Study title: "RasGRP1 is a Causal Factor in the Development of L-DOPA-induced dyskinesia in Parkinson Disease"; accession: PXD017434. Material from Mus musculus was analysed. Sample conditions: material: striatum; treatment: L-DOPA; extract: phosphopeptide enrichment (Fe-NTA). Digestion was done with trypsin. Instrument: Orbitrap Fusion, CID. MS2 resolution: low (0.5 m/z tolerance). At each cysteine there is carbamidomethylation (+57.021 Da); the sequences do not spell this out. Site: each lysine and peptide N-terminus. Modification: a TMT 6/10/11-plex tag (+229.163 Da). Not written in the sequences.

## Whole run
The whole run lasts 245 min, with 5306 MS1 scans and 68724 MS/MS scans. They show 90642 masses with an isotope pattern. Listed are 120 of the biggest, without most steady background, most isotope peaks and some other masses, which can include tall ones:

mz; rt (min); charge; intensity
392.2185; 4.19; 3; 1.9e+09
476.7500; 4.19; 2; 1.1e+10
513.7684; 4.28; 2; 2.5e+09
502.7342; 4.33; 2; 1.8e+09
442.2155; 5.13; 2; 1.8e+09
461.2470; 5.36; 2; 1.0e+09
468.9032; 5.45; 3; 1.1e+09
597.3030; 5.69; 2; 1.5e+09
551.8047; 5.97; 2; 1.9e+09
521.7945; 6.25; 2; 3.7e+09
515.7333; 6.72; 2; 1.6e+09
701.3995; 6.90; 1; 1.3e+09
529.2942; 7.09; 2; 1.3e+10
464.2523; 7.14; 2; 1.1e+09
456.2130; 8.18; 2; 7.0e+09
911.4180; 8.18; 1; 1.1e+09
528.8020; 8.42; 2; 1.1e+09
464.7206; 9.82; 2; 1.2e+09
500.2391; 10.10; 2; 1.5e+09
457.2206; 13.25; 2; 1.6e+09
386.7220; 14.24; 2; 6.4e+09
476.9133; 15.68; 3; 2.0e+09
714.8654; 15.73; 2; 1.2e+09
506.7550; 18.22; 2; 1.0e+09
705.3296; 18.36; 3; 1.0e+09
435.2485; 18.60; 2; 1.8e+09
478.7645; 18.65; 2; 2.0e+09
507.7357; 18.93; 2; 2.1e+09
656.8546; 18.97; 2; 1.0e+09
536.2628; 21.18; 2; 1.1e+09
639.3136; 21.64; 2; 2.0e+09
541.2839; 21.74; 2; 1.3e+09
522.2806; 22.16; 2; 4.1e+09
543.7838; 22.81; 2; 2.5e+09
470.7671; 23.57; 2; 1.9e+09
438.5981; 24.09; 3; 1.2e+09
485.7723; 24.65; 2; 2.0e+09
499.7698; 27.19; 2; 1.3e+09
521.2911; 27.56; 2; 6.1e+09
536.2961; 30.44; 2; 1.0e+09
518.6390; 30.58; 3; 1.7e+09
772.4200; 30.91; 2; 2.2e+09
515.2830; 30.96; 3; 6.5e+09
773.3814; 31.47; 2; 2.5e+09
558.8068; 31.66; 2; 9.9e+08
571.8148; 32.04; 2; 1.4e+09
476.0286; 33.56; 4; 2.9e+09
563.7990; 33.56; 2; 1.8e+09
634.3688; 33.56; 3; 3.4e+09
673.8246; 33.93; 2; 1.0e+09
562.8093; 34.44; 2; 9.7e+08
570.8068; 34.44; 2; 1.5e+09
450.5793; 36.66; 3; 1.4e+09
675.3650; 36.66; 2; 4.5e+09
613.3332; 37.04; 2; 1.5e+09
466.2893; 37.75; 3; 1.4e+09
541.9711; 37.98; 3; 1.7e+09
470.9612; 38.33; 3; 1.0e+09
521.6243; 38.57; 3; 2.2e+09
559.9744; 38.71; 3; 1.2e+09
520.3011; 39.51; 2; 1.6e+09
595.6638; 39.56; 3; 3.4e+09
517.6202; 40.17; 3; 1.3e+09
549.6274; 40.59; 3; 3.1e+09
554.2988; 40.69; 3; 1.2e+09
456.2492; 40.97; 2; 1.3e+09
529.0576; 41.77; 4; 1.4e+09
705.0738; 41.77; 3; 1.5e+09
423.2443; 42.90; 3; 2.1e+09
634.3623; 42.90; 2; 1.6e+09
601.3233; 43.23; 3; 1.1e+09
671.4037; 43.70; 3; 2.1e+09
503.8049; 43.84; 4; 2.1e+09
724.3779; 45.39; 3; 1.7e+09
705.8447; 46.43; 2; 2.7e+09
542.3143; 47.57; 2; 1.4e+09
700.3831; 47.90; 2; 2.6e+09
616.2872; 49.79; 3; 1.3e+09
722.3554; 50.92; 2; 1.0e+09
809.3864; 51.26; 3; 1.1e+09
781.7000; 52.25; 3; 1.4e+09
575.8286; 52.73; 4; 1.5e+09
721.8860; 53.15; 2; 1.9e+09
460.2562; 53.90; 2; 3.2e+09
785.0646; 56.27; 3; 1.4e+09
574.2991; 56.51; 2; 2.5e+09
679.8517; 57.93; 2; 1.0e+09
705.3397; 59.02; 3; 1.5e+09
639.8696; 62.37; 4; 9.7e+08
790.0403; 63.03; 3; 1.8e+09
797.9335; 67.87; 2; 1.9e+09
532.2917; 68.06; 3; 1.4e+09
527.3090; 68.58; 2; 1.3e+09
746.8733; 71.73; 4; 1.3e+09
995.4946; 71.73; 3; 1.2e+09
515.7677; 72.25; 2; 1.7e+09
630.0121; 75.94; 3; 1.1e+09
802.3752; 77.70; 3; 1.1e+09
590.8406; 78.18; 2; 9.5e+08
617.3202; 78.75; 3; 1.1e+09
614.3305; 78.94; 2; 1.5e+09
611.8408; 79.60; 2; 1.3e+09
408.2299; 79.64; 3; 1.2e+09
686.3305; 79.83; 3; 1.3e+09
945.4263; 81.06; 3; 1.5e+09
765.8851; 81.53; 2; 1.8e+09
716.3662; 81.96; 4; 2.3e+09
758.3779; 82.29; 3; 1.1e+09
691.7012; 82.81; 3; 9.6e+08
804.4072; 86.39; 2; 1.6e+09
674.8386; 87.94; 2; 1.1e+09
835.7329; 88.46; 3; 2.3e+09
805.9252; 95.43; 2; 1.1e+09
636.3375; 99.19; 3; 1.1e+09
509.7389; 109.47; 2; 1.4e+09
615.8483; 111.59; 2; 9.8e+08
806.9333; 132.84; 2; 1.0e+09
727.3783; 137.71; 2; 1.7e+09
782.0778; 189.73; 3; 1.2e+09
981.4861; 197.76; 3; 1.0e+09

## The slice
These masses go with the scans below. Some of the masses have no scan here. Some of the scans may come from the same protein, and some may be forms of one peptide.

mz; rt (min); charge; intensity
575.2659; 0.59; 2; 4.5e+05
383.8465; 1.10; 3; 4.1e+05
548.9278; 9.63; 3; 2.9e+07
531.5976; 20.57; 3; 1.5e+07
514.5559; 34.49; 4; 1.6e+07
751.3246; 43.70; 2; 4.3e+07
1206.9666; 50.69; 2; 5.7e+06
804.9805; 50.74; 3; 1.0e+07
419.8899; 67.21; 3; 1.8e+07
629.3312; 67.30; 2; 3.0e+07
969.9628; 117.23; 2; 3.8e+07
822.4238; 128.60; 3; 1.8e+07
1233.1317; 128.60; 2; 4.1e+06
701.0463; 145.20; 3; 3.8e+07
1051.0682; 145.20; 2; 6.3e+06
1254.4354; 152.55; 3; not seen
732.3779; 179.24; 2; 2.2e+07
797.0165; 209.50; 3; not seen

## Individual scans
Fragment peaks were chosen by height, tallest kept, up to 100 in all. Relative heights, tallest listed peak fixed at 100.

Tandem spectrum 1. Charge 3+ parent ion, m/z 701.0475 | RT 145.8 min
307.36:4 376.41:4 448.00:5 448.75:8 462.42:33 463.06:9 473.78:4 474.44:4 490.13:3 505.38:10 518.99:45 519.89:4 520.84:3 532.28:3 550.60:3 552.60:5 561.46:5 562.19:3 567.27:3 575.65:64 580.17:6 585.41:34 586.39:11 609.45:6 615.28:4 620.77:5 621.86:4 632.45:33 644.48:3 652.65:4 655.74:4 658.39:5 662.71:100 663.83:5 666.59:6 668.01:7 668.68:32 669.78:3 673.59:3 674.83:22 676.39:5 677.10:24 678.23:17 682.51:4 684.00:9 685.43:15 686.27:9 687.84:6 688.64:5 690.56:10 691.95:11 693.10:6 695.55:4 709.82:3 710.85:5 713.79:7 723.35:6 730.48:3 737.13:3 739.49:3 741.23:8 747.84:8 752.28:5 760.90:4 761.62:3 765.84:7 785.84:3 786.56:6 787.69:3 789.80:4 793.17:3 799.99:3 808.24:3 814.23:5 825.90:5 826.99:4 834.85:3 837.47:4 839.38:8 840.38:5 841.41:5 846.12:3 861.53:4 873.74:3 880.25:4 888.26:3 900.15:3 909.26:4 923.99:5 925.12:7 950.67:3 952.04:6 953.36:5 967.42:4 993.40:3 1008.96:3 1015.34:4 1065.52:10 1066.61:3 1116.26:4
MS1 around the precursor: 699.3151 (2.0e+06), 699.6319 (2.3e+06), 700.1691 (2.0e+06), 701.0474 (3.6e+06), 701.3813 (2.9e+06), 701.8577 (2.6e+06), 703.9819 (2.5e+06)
Marked peaks: y(5) at 585.41 | y(6) at 752.28 | y(7) at 839.38 | y(9) at 1065.52 | b(5) at 786.56 | b(6)++ at 462.42 | b(7)++ at 518.99 | b(8)++ at 575.65 | precursor-H3PO4+++ at 668.68 | y(5) isotope at 586.39 | b(5) isotope at 787.69 | y(7) isotope at 840.38 | y(9) isotope at 1066.61
Candidate: LVSQEHLLLSS[Phospho]PEALR (high); else LVSQEHLLLS[Phospho]SPEALR (very low)
Protein: Protein shisa-7 (Shisa7, Q8C3Q5)

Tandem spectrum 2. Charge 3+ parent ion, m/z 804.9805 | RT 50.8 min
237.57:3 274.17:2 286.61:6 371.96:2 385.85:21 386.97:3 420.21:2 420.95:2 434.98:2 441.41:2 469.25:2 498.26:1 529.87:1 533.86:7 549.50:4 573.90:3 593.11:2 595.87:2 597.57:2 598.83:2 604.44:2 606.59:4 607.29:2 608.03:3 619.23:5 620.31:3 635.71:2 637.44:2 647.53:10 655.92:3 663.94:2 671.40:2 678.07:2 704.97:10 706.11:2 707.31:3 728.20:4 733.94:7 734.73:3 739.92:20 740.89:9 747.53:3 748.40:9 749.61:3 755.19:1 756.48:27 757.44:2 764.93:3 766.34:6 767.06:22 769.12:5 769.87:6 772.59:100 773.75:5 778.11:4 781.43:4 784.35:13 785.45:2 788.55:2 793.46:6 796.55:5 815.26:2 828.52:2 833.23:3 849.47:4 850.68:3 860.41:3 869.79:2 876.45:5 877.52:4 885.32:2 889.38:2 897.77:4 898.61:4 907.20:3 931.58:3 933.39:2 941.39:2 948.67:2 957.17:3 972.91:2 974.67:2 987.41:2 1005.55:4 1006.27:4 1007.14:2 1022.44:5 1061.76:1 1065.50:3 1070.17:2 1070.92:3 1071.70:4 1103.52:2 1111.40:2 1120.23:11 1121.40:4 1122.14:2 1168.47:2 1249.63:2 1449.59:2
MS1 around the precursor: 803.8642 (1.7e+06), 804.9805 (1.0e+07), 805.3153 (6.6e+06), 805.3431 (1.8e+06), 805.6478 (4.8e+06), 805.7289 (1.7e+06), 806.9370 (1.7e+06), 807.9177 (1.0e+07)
Marked peaks: y(5) at 619.23 | y(6) at 748.40 | y(7) at 876.45 | y(10) at 1249.63 | b(8)++ at 647.53 | b(9)++ at 704.97 | b(11)++ at 833.23 | b(12)++ at 897.77 | b(5)-H3PO4++ at 385.85 | b(6)-H3PO4++ at 469.25 | b(7)-H3PO4++ at 533.86 | b(9)-H3PO4++ at 655.92 | b(11)-H3PO4++ at 784.35 | y(9) or b(16)++ at 1120.23 | precursor-H3PO4+++ at 772.59
Candidate: RADS[Phospho]ES[Phospho]EEDEQESEEVR (very high)
Protein: Splicing factor C9orf78 homolog (Q3TQI7)

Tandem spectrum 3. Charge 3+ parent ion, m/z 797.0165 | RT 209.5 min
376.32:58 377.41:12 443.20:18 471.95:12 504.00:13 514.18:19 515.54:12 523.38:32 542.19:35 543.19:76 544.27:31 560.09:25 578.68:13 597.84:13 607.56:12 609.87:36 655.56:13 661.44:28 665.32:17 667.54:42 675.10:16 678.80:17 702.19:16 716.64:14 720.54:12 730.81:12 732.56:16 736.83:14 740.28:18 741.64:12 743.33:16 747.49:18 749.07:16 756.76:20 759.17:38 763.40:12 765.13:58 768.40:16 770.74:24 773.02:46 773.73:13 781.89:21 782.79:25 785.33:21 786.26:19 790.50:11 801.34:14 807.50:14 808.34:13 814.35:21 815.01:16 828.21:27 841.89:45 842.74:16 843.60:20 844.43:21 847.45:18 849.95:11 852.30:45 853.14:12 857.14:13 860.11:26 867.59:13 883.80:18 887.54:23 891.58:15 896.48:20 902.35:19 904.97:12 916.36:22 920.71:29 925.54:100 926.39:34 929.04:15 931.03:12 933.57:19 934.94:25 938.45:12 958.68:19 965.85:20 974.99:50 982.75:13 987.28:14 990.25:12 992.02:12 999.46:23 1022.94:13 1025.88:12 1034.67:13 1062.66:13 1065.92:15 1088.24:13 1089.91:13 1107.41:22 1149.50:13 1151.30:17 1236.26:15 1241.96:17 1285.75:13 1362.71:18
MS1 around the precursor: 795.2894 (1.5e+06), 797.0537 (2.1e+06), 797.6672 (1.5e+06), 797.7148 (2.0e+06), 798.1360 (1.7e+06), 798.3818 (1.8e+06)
Marked peaks: nothing assigned
Candidate: unassigned

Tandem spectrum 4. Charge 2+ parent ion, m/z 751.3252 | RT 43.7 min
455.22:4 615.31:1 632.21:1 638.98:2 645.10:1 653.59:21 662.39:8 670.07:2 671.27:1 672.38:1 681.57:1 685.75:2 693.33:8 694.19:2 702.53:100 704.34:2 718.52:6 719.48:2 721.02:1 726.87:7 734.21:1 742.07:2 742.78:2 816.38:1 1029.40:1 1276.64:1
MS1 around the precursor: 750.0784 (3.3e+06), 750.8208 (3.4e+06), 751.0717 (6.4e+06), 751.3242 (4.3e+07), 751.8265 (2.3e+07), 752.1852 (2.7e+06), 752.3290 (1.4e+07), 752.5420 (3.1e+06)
Marked peaks: b(2)-H3PO4 at 455.22 | b(5)-H3PO4 at 816.38 | precursor-H3PO4++ at 702.53
Candidate: RS[Phospho]PS[Phospho]PYYSR (moderate); else RS[Phospho]PSPYYS[Phospho]R (very low); else RSPS[Phospho]PYYS[Phospho]R (very low)
Protein: Transformer-2 protein homolog alpha (Tra2a, Q6PFR5) (or a close relative)

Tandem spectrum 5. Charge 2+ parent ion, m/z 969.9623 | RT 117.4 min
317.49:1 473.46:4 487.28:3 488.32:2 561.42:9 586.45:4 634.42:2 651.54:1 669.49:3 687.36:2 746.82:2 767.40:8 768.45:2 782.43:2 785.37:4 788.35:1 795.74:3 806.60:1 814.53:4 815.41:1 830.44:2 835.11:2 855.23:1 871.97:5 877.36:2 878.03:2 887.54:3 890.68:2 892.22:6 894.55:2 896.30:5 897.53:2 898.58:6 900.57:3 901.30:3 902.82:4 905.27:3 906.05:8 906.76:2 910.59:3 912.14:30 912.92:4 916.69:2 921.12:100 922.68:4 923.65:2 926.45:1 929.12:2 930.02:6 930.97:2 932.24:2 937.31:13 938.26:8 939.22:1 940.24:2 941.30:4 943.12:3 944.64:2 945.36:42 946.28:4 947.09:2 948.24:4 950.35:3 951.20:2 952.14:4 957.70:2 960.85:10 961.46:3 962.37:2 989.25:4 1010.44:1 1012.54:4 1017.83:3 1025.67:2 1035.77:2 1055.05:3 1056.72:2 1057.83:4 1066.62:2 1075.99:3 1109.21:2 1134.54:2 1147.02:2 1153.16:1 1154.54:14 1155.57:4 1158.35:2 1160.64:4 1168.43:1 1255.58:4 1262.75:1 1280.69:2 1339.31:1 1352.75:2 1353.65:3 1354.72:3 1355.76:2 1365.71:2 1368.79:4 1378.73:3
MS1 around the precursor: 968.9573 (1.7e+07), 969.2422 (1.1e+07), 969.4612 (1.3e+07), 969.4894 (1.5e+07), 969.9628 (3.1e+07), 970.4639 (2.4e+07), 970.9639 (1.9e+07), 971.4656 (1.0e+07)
Marked peaks: y(5) at 561.42 | y(8) at 830.44 | y(9) at 887.54 | y(12) at 1154.54 | y(13) at 1255.58 | y(14) at 1368.79 | b(5) at 785.37 | b(12) at 1378.73 | b(3)-H3PO4 at 473.46 | b(4)-H3PO4 at 586.45 | b(5)-H2O at 767.40 | b(12)-H3PO4 at 1280.69 | precursor-H3PO4++ at 921.12 | precursor-H2O++ at 960.85 | b(5)-H2O isotope at 768.45 | y(12) isotope at 1155.57
Candidate: SSS[Phospho]LTPGLGGPDSMAPR (low); else SS[Phospho]SLTPGLGGPDSMAPR (very low); else S[Phospho]SSLTPGLGGPDSMAPR (very low)
Protein: Protein shisa-7 (Shisa7, Q8C3Q5)

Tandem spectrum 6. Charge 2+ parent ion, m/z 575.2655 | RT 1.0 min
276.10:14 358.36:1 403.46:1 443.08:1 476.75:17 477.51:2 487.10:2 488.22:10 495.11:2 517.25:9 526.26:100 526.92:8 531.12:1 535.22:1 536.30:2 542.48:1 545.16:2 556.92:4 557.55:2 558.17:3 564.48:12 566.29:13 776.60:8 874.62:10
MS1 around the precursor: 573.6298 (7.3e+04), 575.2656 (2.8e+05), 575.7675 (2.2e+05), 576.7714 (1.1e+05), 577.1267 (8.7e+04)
Marked peaks: y(2) at 276.10 | y(4) at 488.22 | b(5) at 874.62 | b(3)-H3PO4 at 564.48 | b(5)-H3PO4 at 776.60 | precursor-H3PO4++ at 526.26 | precursor-H2O++ at 566.29
Candidate: QHS[Phospho]PDTR (very high)
Protein: Membrane-associated guanylate kinase, WW and PDZ domain-containing protein 2 (Magi2, Q9WVQ1)

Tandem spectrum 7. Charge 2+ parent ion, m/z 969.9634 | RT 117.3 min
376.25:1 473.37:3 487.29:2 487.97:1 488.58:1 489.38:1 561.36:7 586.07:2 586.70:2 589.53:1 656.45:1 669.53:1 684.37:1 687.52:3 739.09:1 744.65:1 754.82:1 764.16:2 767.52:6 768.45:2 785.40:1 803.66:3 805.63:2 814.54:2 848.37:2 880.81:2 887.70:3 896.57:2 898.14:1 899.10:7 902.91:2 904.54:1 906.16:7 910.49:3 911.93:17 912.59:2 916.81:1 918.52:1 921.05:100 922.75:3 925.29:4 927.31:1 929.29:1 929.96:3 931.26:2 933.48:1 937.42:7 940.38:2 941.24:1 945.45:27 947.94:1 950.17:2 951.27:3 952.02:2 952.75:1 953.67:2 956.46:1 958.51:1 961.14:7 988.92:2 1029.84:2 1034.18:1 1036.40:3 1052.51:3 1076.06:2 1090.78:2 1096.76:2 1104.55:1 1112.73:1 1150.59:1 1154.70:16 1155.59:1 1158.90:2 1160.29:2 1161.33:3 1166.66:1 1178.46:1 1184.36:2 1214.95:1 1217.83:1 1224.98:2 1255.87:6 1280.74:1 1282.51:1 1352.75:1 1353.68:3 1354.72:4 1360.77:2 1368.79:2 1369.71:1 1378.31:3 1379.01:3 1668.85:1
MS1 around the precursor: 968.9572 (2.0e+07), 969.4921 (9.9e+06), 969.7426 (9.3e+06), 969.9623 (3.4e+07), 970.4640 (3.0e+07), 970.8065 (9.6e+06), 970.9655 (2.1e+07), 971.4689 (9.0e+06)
Marked peaks: y(5) at 561.36 | y(9) at 887.70 | y(12) at 1154.70 | y(13) at 1255.87 | y(14) at 1368.79 | b(8) at 1052.51 | b(12) at 1379.01 | b(3)-H3PO4 at 473.37 | b(4)-H3PO4 at 586.70 | b(5)-H3PO4 at 687.52 | b(5)-H2O at 767.52 | precursor-H3PO4++ at 921.05 | precursor-H2O++ at 961.14 | b(5)-H2O isotope at 768.45 | y(12) isotope at 1155.59 | y(14) isotope at 1369.71
Candidate: S[Phospho]SSLTPGLGGPDSMAPR (very low); else SS[Phospho]SLTPGLGGPDSMAPR (very low); else SSS[Phospho]LTPGLGGPDSMAPR (very low)
Protein: Protein shisa-7 (Shisa7, Q8C3Q5)

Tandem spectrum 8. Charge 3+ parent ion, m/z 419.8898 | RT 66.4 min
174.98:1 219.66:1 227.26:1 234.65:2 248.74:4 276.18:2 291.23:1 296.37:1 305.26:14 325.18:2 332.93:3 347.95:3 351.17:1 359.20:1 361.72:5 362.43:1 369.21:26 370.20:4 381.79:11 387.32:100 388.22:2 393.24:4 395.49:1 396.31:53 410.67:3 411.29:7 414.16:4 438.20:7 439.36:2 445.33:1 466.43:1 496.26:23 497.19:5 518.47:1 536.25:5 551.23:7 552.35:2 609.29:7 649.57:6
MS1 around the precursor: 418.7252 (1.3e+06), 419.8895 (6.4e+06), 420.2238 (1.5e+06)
Marked peaks: y(3) at 369.21 | y(4) at 536.25 | y(6)++ at 381.79 | b(2) at 496.26 | b(2)++ at 248.74 | b(3) at 609.29 | b(3)++ at 305.26 | b(4)++ at 361.72 | y(4)-H3PO4 at 438.20 | y(5)-H3PO4 at 551.23 | y(5)-H3PO4++ at 276.18 | y(6)-H3PO4++ at 332.93 | b(5)-H3PO4++ at 396.31 | precursor-H3PO4+++ at 387.32 | y(3) isotope at 370.20 | y(4)-H3PO4 isotope at 439.36 | b(2) isotope at 497.19 | y(5)-H3PO4 isotope at 552.35
Candidate: EHLLS[Phospho]PPR (very high)
Protein: Protein shisa-7 (Shisa7, Q8C3Q5)

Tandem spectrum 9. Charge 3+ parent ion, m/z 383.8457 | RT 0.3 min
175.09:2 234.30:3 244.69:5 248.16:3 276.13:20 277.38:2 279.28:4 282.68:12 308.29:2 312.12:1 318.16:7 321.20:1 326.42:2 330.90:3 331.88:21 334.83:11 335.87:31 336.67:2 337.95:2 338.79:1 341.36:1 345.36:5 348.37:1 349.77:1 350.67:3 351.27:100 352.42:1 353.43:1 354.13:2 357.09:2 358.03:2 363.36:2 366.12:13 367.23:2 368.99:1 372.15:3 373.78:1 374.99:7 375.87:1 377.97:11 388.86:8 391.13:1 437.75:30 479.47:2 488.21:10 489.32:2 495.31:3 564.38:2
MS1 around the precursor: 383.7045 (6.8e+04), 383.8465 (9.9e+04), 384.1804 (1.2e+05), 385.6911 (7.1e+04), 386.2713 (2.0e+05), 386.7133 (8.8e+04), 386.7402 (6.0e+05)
Marked peaks: y(2) at 276.13 | y(4)++ at 244.69 | b(2) at 495.31 | b(2)++ at 248.16 | b(3)++ at 331.88 | b(5)++ at 437.75 | y(5)-H3PO4++ at 279.28 | b(3)-H3PO4++ at 282.68 | b(5)-H3PO4++ at 388.86 | y(4) or b(6)++ at 488.21 | precursor-H3PO4+++ at 351.27 | precursor-H2O+++ at 377.97
Candidate: QHS[Phospho]PDTR (high)
Protein: Membrane-associated guanylate kinase, WW and PDZ domain-containing protein 2 (Magi2, Q9WVQ1)

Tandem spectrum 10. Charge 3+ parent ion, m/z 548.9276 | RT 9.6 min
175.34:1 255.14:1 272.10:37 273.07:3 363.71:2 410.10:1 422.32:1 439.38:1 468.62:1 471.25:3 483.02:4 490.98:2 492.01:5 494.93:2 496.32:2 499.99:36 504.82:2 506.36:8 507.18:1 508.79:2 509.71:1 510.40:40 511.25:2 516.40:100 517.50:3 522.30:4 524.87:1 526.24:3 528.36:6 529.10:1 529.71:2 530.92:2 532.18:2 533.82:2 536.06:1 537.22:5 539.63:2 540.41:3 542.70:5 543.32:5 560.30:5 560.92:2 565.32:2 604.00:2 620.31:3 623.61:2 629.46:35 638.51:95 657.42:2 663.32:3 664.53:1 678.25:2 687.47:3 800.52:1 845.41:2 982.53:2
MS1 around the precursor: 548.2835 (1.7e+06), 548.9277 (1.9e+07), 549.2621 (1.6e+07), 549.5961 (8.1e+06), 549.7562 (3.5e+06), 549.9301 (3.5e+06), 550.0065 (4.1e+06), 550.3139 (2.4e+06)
Marked peaks: y(2) at 272.10 | y(4) at 526.24 | y(5) at 663.32 | b(3) at 471.25 | b(7) at 845.41 | b(8)++ at 492.01 | b(9)++ at 560.30 | b(4)-H2O at 540.41 | b(11)-H3PO4++ at 638.51 | a(5) at 629.46 | precursor-H3PO4+++ at 516.40
Candidate: SPGSVSTHHSS[Phospho]PR (very high)
Protein: Membrane-associated guanylate kinase, WW and PDZ domain-containing protein 2 (Magi2, Q9WVQ1)

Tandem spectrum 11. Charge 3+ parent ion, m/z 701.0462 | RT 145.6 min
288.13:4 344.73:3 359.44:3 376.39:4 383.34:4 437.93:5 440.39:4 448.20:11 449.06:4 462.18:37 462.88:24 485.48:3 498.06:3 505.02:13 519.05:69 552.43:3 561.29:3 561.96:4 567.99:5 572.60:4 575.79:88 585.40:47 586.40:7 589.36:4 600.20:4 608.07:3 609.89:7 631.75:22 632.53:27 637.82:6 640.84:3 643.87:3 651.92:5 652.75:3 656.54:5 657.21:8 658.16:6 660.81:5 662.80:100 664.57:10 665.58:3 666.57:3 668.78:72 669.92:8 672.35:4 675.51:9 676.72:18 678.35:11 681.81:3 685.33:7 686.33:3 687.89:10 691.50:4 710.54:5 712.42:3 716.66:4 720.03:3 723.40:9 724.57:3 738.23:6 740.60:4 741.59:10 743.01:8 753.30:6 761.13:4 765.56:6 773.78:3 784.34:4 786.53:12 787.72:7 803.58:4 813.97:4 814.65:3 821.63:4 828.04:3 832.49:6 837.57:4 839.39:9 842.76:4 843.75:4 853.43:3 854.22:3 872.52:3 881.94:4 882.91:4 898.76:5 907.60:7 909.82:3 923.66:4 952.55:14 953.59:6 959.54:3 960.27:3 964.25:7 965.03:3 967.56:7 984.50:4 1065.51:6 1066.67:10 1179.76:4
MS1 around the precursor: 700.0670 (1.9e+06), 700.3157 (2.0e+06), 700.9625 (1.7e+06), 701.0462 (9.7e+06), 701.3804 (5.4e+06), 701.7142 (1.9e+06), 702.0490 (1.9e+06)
The same precursor as scan 1 and at about the same time. Recurring here: that scan's b(5), b(6)++, b(7)++, b(8)++, y(5), y(7) and y(9).
Marked peaks: y(5) at 585.40 | y(7) at 839.39 | y(8) at 952.55 | y(9) at 1065.51 | b(5) at 786.53 | b(6) at 923.66 | b(6)++ at 462.18 | b(7)++ at 519.05 | b(8)++ at 575.79 | b(9)++ at 631.75 | b(10)++ at 675.51 | y(7)-H3PO4 at 741.59 | precursor-H3PO4+++ at 668.78 | y(5) isotope at 586.40 | b(5) isotope at 787.72 | y(8) isotope at 953.59
Candidate: LVSQEHLLLSS[Phospho]PEALR (low); else LVSQEHLLLS[Phospho]SPEALR (low)
Protein: Protein shisa-7 (Shisa7, Q8C3Q5)

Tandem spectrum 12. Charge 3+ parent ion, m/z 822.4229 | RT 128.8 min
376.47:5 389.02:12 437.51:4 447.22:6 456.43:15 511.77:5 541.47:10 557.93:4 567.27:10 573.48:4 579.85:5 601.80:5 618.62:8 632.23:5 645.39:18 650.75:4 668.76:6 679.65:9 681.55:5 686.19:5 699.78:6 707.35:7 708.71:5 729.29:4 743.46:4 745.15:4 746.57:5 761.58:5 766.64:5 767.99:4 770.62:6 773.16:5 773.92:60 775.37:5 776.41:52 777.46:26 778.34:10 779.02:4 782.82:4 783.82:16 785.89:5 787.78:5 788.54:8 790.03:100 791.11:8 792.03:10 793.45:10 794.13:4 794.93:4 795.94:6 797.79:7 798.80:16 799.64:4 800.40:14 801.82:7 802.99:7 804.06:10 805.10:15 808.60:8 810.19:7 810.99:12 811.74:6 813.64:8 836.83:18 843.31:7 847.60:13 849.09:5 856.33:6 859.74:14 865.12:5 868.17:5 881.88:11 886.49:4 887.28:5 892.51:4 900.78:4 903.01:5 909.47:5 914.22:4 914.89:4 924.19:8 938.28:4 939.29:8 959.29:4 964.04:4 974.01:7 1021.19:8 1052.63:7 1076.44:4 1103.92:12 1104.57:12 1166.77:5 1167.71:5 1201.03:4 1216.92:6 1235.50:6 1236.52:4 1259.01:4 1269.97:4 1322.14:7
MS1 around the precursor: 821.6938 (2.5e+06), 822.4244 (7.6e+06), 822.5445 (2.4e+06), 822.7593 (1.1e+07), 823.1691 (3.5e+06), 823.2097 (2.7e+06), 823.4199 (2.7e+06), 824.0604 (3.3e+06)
Marked peaks: y(1) at 376.47 | y(4) at 679.65 | y(5) at 776.41 | y(5)++ at 389.02 | y(6) at 847.60 | y(9)++ at 567.27 | b(2) at 456.43 | b(4) at 681.55 | b(7) at 1052.63 | b(8) at 1166.77 | b(5)-NH3 at 793.45 | b(9)-H3PO4++ at 618.62 | precursor-H3PO4+++ at 790.03 | y(5) isotope at 777.46
Candidate: IIPQEELNS[Phospho]PTSAPSSEK (high); else IIPQEELNSPTS[Phospho]APSSEK (very low)
Protein: Membrane-associated guanylate kinase, WW and PDZ domain-containing protein 2 (Magi2, Q9WVQ1)

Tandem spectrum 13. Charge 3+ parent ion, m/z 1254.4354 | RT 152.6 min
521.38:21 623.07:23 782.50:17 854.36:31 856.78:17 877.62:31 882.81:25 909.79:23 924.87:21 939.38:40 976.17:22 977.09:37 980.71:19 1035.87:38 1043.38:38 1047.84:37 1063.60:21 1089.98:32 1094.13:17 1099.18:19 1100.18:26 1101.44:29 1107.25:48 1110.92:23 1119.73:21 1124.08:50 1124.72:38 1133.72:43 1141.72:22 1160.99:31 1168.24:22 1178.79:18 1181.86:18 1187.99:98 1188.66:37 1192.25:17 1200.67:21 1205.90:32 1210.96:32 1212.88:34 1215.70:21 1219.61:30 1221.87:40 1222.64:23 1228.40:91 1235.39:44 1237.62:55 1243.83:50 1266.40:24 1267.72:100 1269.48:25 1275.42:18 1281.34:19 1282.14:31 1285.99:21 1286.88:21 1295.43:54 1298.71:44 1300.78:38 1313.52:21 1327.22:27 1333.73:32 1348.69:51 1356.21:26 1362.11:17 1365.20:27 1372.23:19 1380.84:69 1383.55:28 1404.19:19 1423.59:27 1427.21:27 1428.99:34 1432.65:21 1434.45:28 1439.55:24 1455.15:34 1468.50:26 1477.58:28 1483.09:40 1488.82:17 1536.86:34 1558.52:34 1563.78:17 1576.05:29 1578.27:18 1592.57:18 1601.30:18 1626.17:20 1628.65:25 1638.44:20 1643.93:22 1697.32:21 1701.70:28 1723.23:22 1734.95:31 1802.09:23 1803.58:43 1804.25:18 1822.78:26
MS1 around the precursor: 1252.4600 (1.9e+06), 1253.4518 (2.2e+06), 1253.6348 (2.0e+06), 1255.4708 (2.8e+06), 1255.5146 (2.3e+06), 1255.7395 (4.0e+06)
Marked peaks: y(14) at 1432.65 | b(8) at 939.38 | b(22)++ at 1221.87 | b(24)++ at 1348.69 | b(22)-H2O++ at 1212.88 | y(29)++ or b(27)++ at 1488.82
Candidate: QPAAGMGPPLPLLLLLLLPPPLPRALPAPASARGR (low)

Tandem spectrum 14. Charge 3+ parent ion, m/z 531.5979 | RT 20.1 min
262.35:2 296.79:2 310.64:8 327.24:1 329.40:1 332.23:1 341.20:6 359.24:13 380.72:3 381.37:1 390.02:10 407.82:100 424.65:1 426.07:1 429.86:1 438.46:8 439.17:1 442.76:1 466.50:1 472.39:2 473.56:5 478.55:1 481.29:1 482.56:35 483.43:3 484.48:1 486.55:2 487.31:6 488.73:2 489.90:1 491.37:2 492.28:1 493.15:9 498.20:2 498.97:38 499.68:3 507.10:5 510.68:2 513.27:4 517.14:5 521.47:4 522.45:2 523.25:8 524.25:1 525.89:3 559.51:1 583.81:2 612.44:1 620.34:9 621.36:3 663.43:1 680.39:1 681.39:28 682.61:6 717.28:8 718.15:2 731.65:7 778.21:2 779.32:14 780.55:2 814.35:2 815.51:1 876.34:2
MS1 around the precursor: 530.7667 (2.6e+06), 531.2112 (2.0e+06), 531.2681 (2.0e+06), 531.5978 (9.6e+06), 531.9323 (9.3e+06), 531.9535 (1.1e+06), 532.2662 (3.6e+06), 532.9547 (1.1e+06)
Marked peaks: y(6) at 620.34 | y(6)++ at 310.64 | y(7) at 717.28 | y(7)++ at 359.24 | y(8)++ at 407.82 | b(5) at 779.32 | b(6) at 876.34 | y(11)-H3PO4++ at 521.47 | b(5)-H3PO4++ at 341.20 | a(3) at 513.27 | b(6)-H3PO4++ or b(5)++ at 390.02 | b(11)++ or b(5)-H3PO4 at 681.39 | precursor-H3PO4+++ at 498.97 | y(6) isotope at 621.36 | y(7) isotope at 718.15
Candidate: HSSS[Phospho]APPPPPPGR (low); else HSS[Phospho]SAPPPPPPGR (very low); else HS[Phospho]SSAPPPPPPGR (very low)
Protein: WAS/WASL-interacting protein family member 2 (Wipf2, Q6PEV3)

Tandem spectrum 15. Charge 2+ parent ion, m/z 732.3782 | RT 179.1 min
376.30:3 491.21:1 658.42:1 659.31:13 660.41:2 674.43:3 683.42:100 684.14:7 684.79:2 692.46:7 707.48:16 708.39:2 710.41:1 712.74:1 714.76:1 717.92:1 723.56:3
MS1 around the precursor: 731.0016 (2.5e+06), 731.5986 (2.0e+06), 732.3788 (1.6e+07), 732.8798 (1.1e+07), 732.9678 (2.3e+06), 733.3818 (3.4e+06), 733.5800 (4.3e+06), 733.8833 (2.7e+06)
Marked peaks: y(1) at 376.30 | y(3) at 659.31 | b(5)-H3PO4 at 707.48 | precursor-H3PO4++ at 683.42 | precursor-H2O++ at 723.56 | y(3) isotope at 660.41 | b(5)-H3PO4 isotope at 708.39
Candidate: GGFFS[Phospho]PWK (high)
Protein: Membrane-associated guanylate kinase, WW and PDZ domain-containing protein 2 (Magi2, Q9WVQ1)

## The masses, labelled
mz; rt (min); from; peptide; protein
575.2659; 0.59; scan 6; QHS[Phospho]PDTR; Magi2
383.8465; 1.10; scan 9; QHS[Phospho]PDTR; Magi2
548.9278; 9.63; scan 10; SPGSVSTHHSS[Phospho]PR; Magi2
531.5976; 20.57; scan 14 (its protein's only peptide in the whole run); HSSS[Phospho]APPPPPPGR (site uncertain); Wipf2 (rests on one peptide)
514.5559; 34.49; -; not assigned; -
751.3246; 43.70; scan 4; RS[Phospho]PS[Phospho]PYYSR (site uncertain); Tra2a (or a close relative)
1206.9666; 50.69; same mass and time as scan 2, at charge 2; RADS[Phospho]ES[Phospho]EEDEQESEEVR; Splicing factor C9orf78 homolog (Q3TQI7)
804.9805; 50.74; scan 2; RADS[Phospho]ES[Phospho]EEDEQESEEVR; Splicing factor C9orf78 homolog (Q3TQI7)
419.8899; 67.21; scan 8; EHLLS[Phospho]PPR; Shisa7
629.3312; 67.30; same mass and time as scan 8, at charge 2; EHLLS[Phospho]PPR; Shisa7
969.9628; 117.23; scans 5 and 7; SSS[Phospho]LTPGLGGPDSMAPR (site uncertain); Shisa7
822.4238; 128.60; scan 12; IIPQEELNS[Phospho]PTSAPSSEK (site uncertain); Magi2
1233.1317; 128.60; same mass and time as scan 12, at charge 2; IIPQEELNS[Phospho]PTSAPSSEK (site uncertain); Magi2
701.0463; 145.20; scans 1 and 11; LVSQEHLLLSS[Phospho]PEALR (site uncertain); Shisa7
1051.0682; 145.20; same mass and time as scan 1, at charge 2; LVSQEHLLLSS[Phospho]PEALR (site uncertain); Shisa7
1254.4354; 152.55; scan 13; QPAAGMGPPLPLLLLLLLPPPLPRALPAPASARGR (only a guess); -
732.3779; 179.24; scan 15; GGFFS[Phospho]PWK; Magi2
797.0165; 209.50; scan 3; not assigned; -

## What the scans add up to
- Scans 1, 5, 7, 8 and 11: 3 peptides of Protein shisa-7 (Shisa7, Q8C3Q5). These scans cover residues 248-264, 428-443 and 447-454 of its 558 residues.
- Scans 6, 9, 10, 12 and 15: 4 peptides of Membrane-associated guanylate kinase, WW and PDZ domain-containing protein 2 (Magi2, Q9WVQ1). These scans cover residues 681-688, 874-886, 1005-1022 and 1116-1122 of its 1275 residues.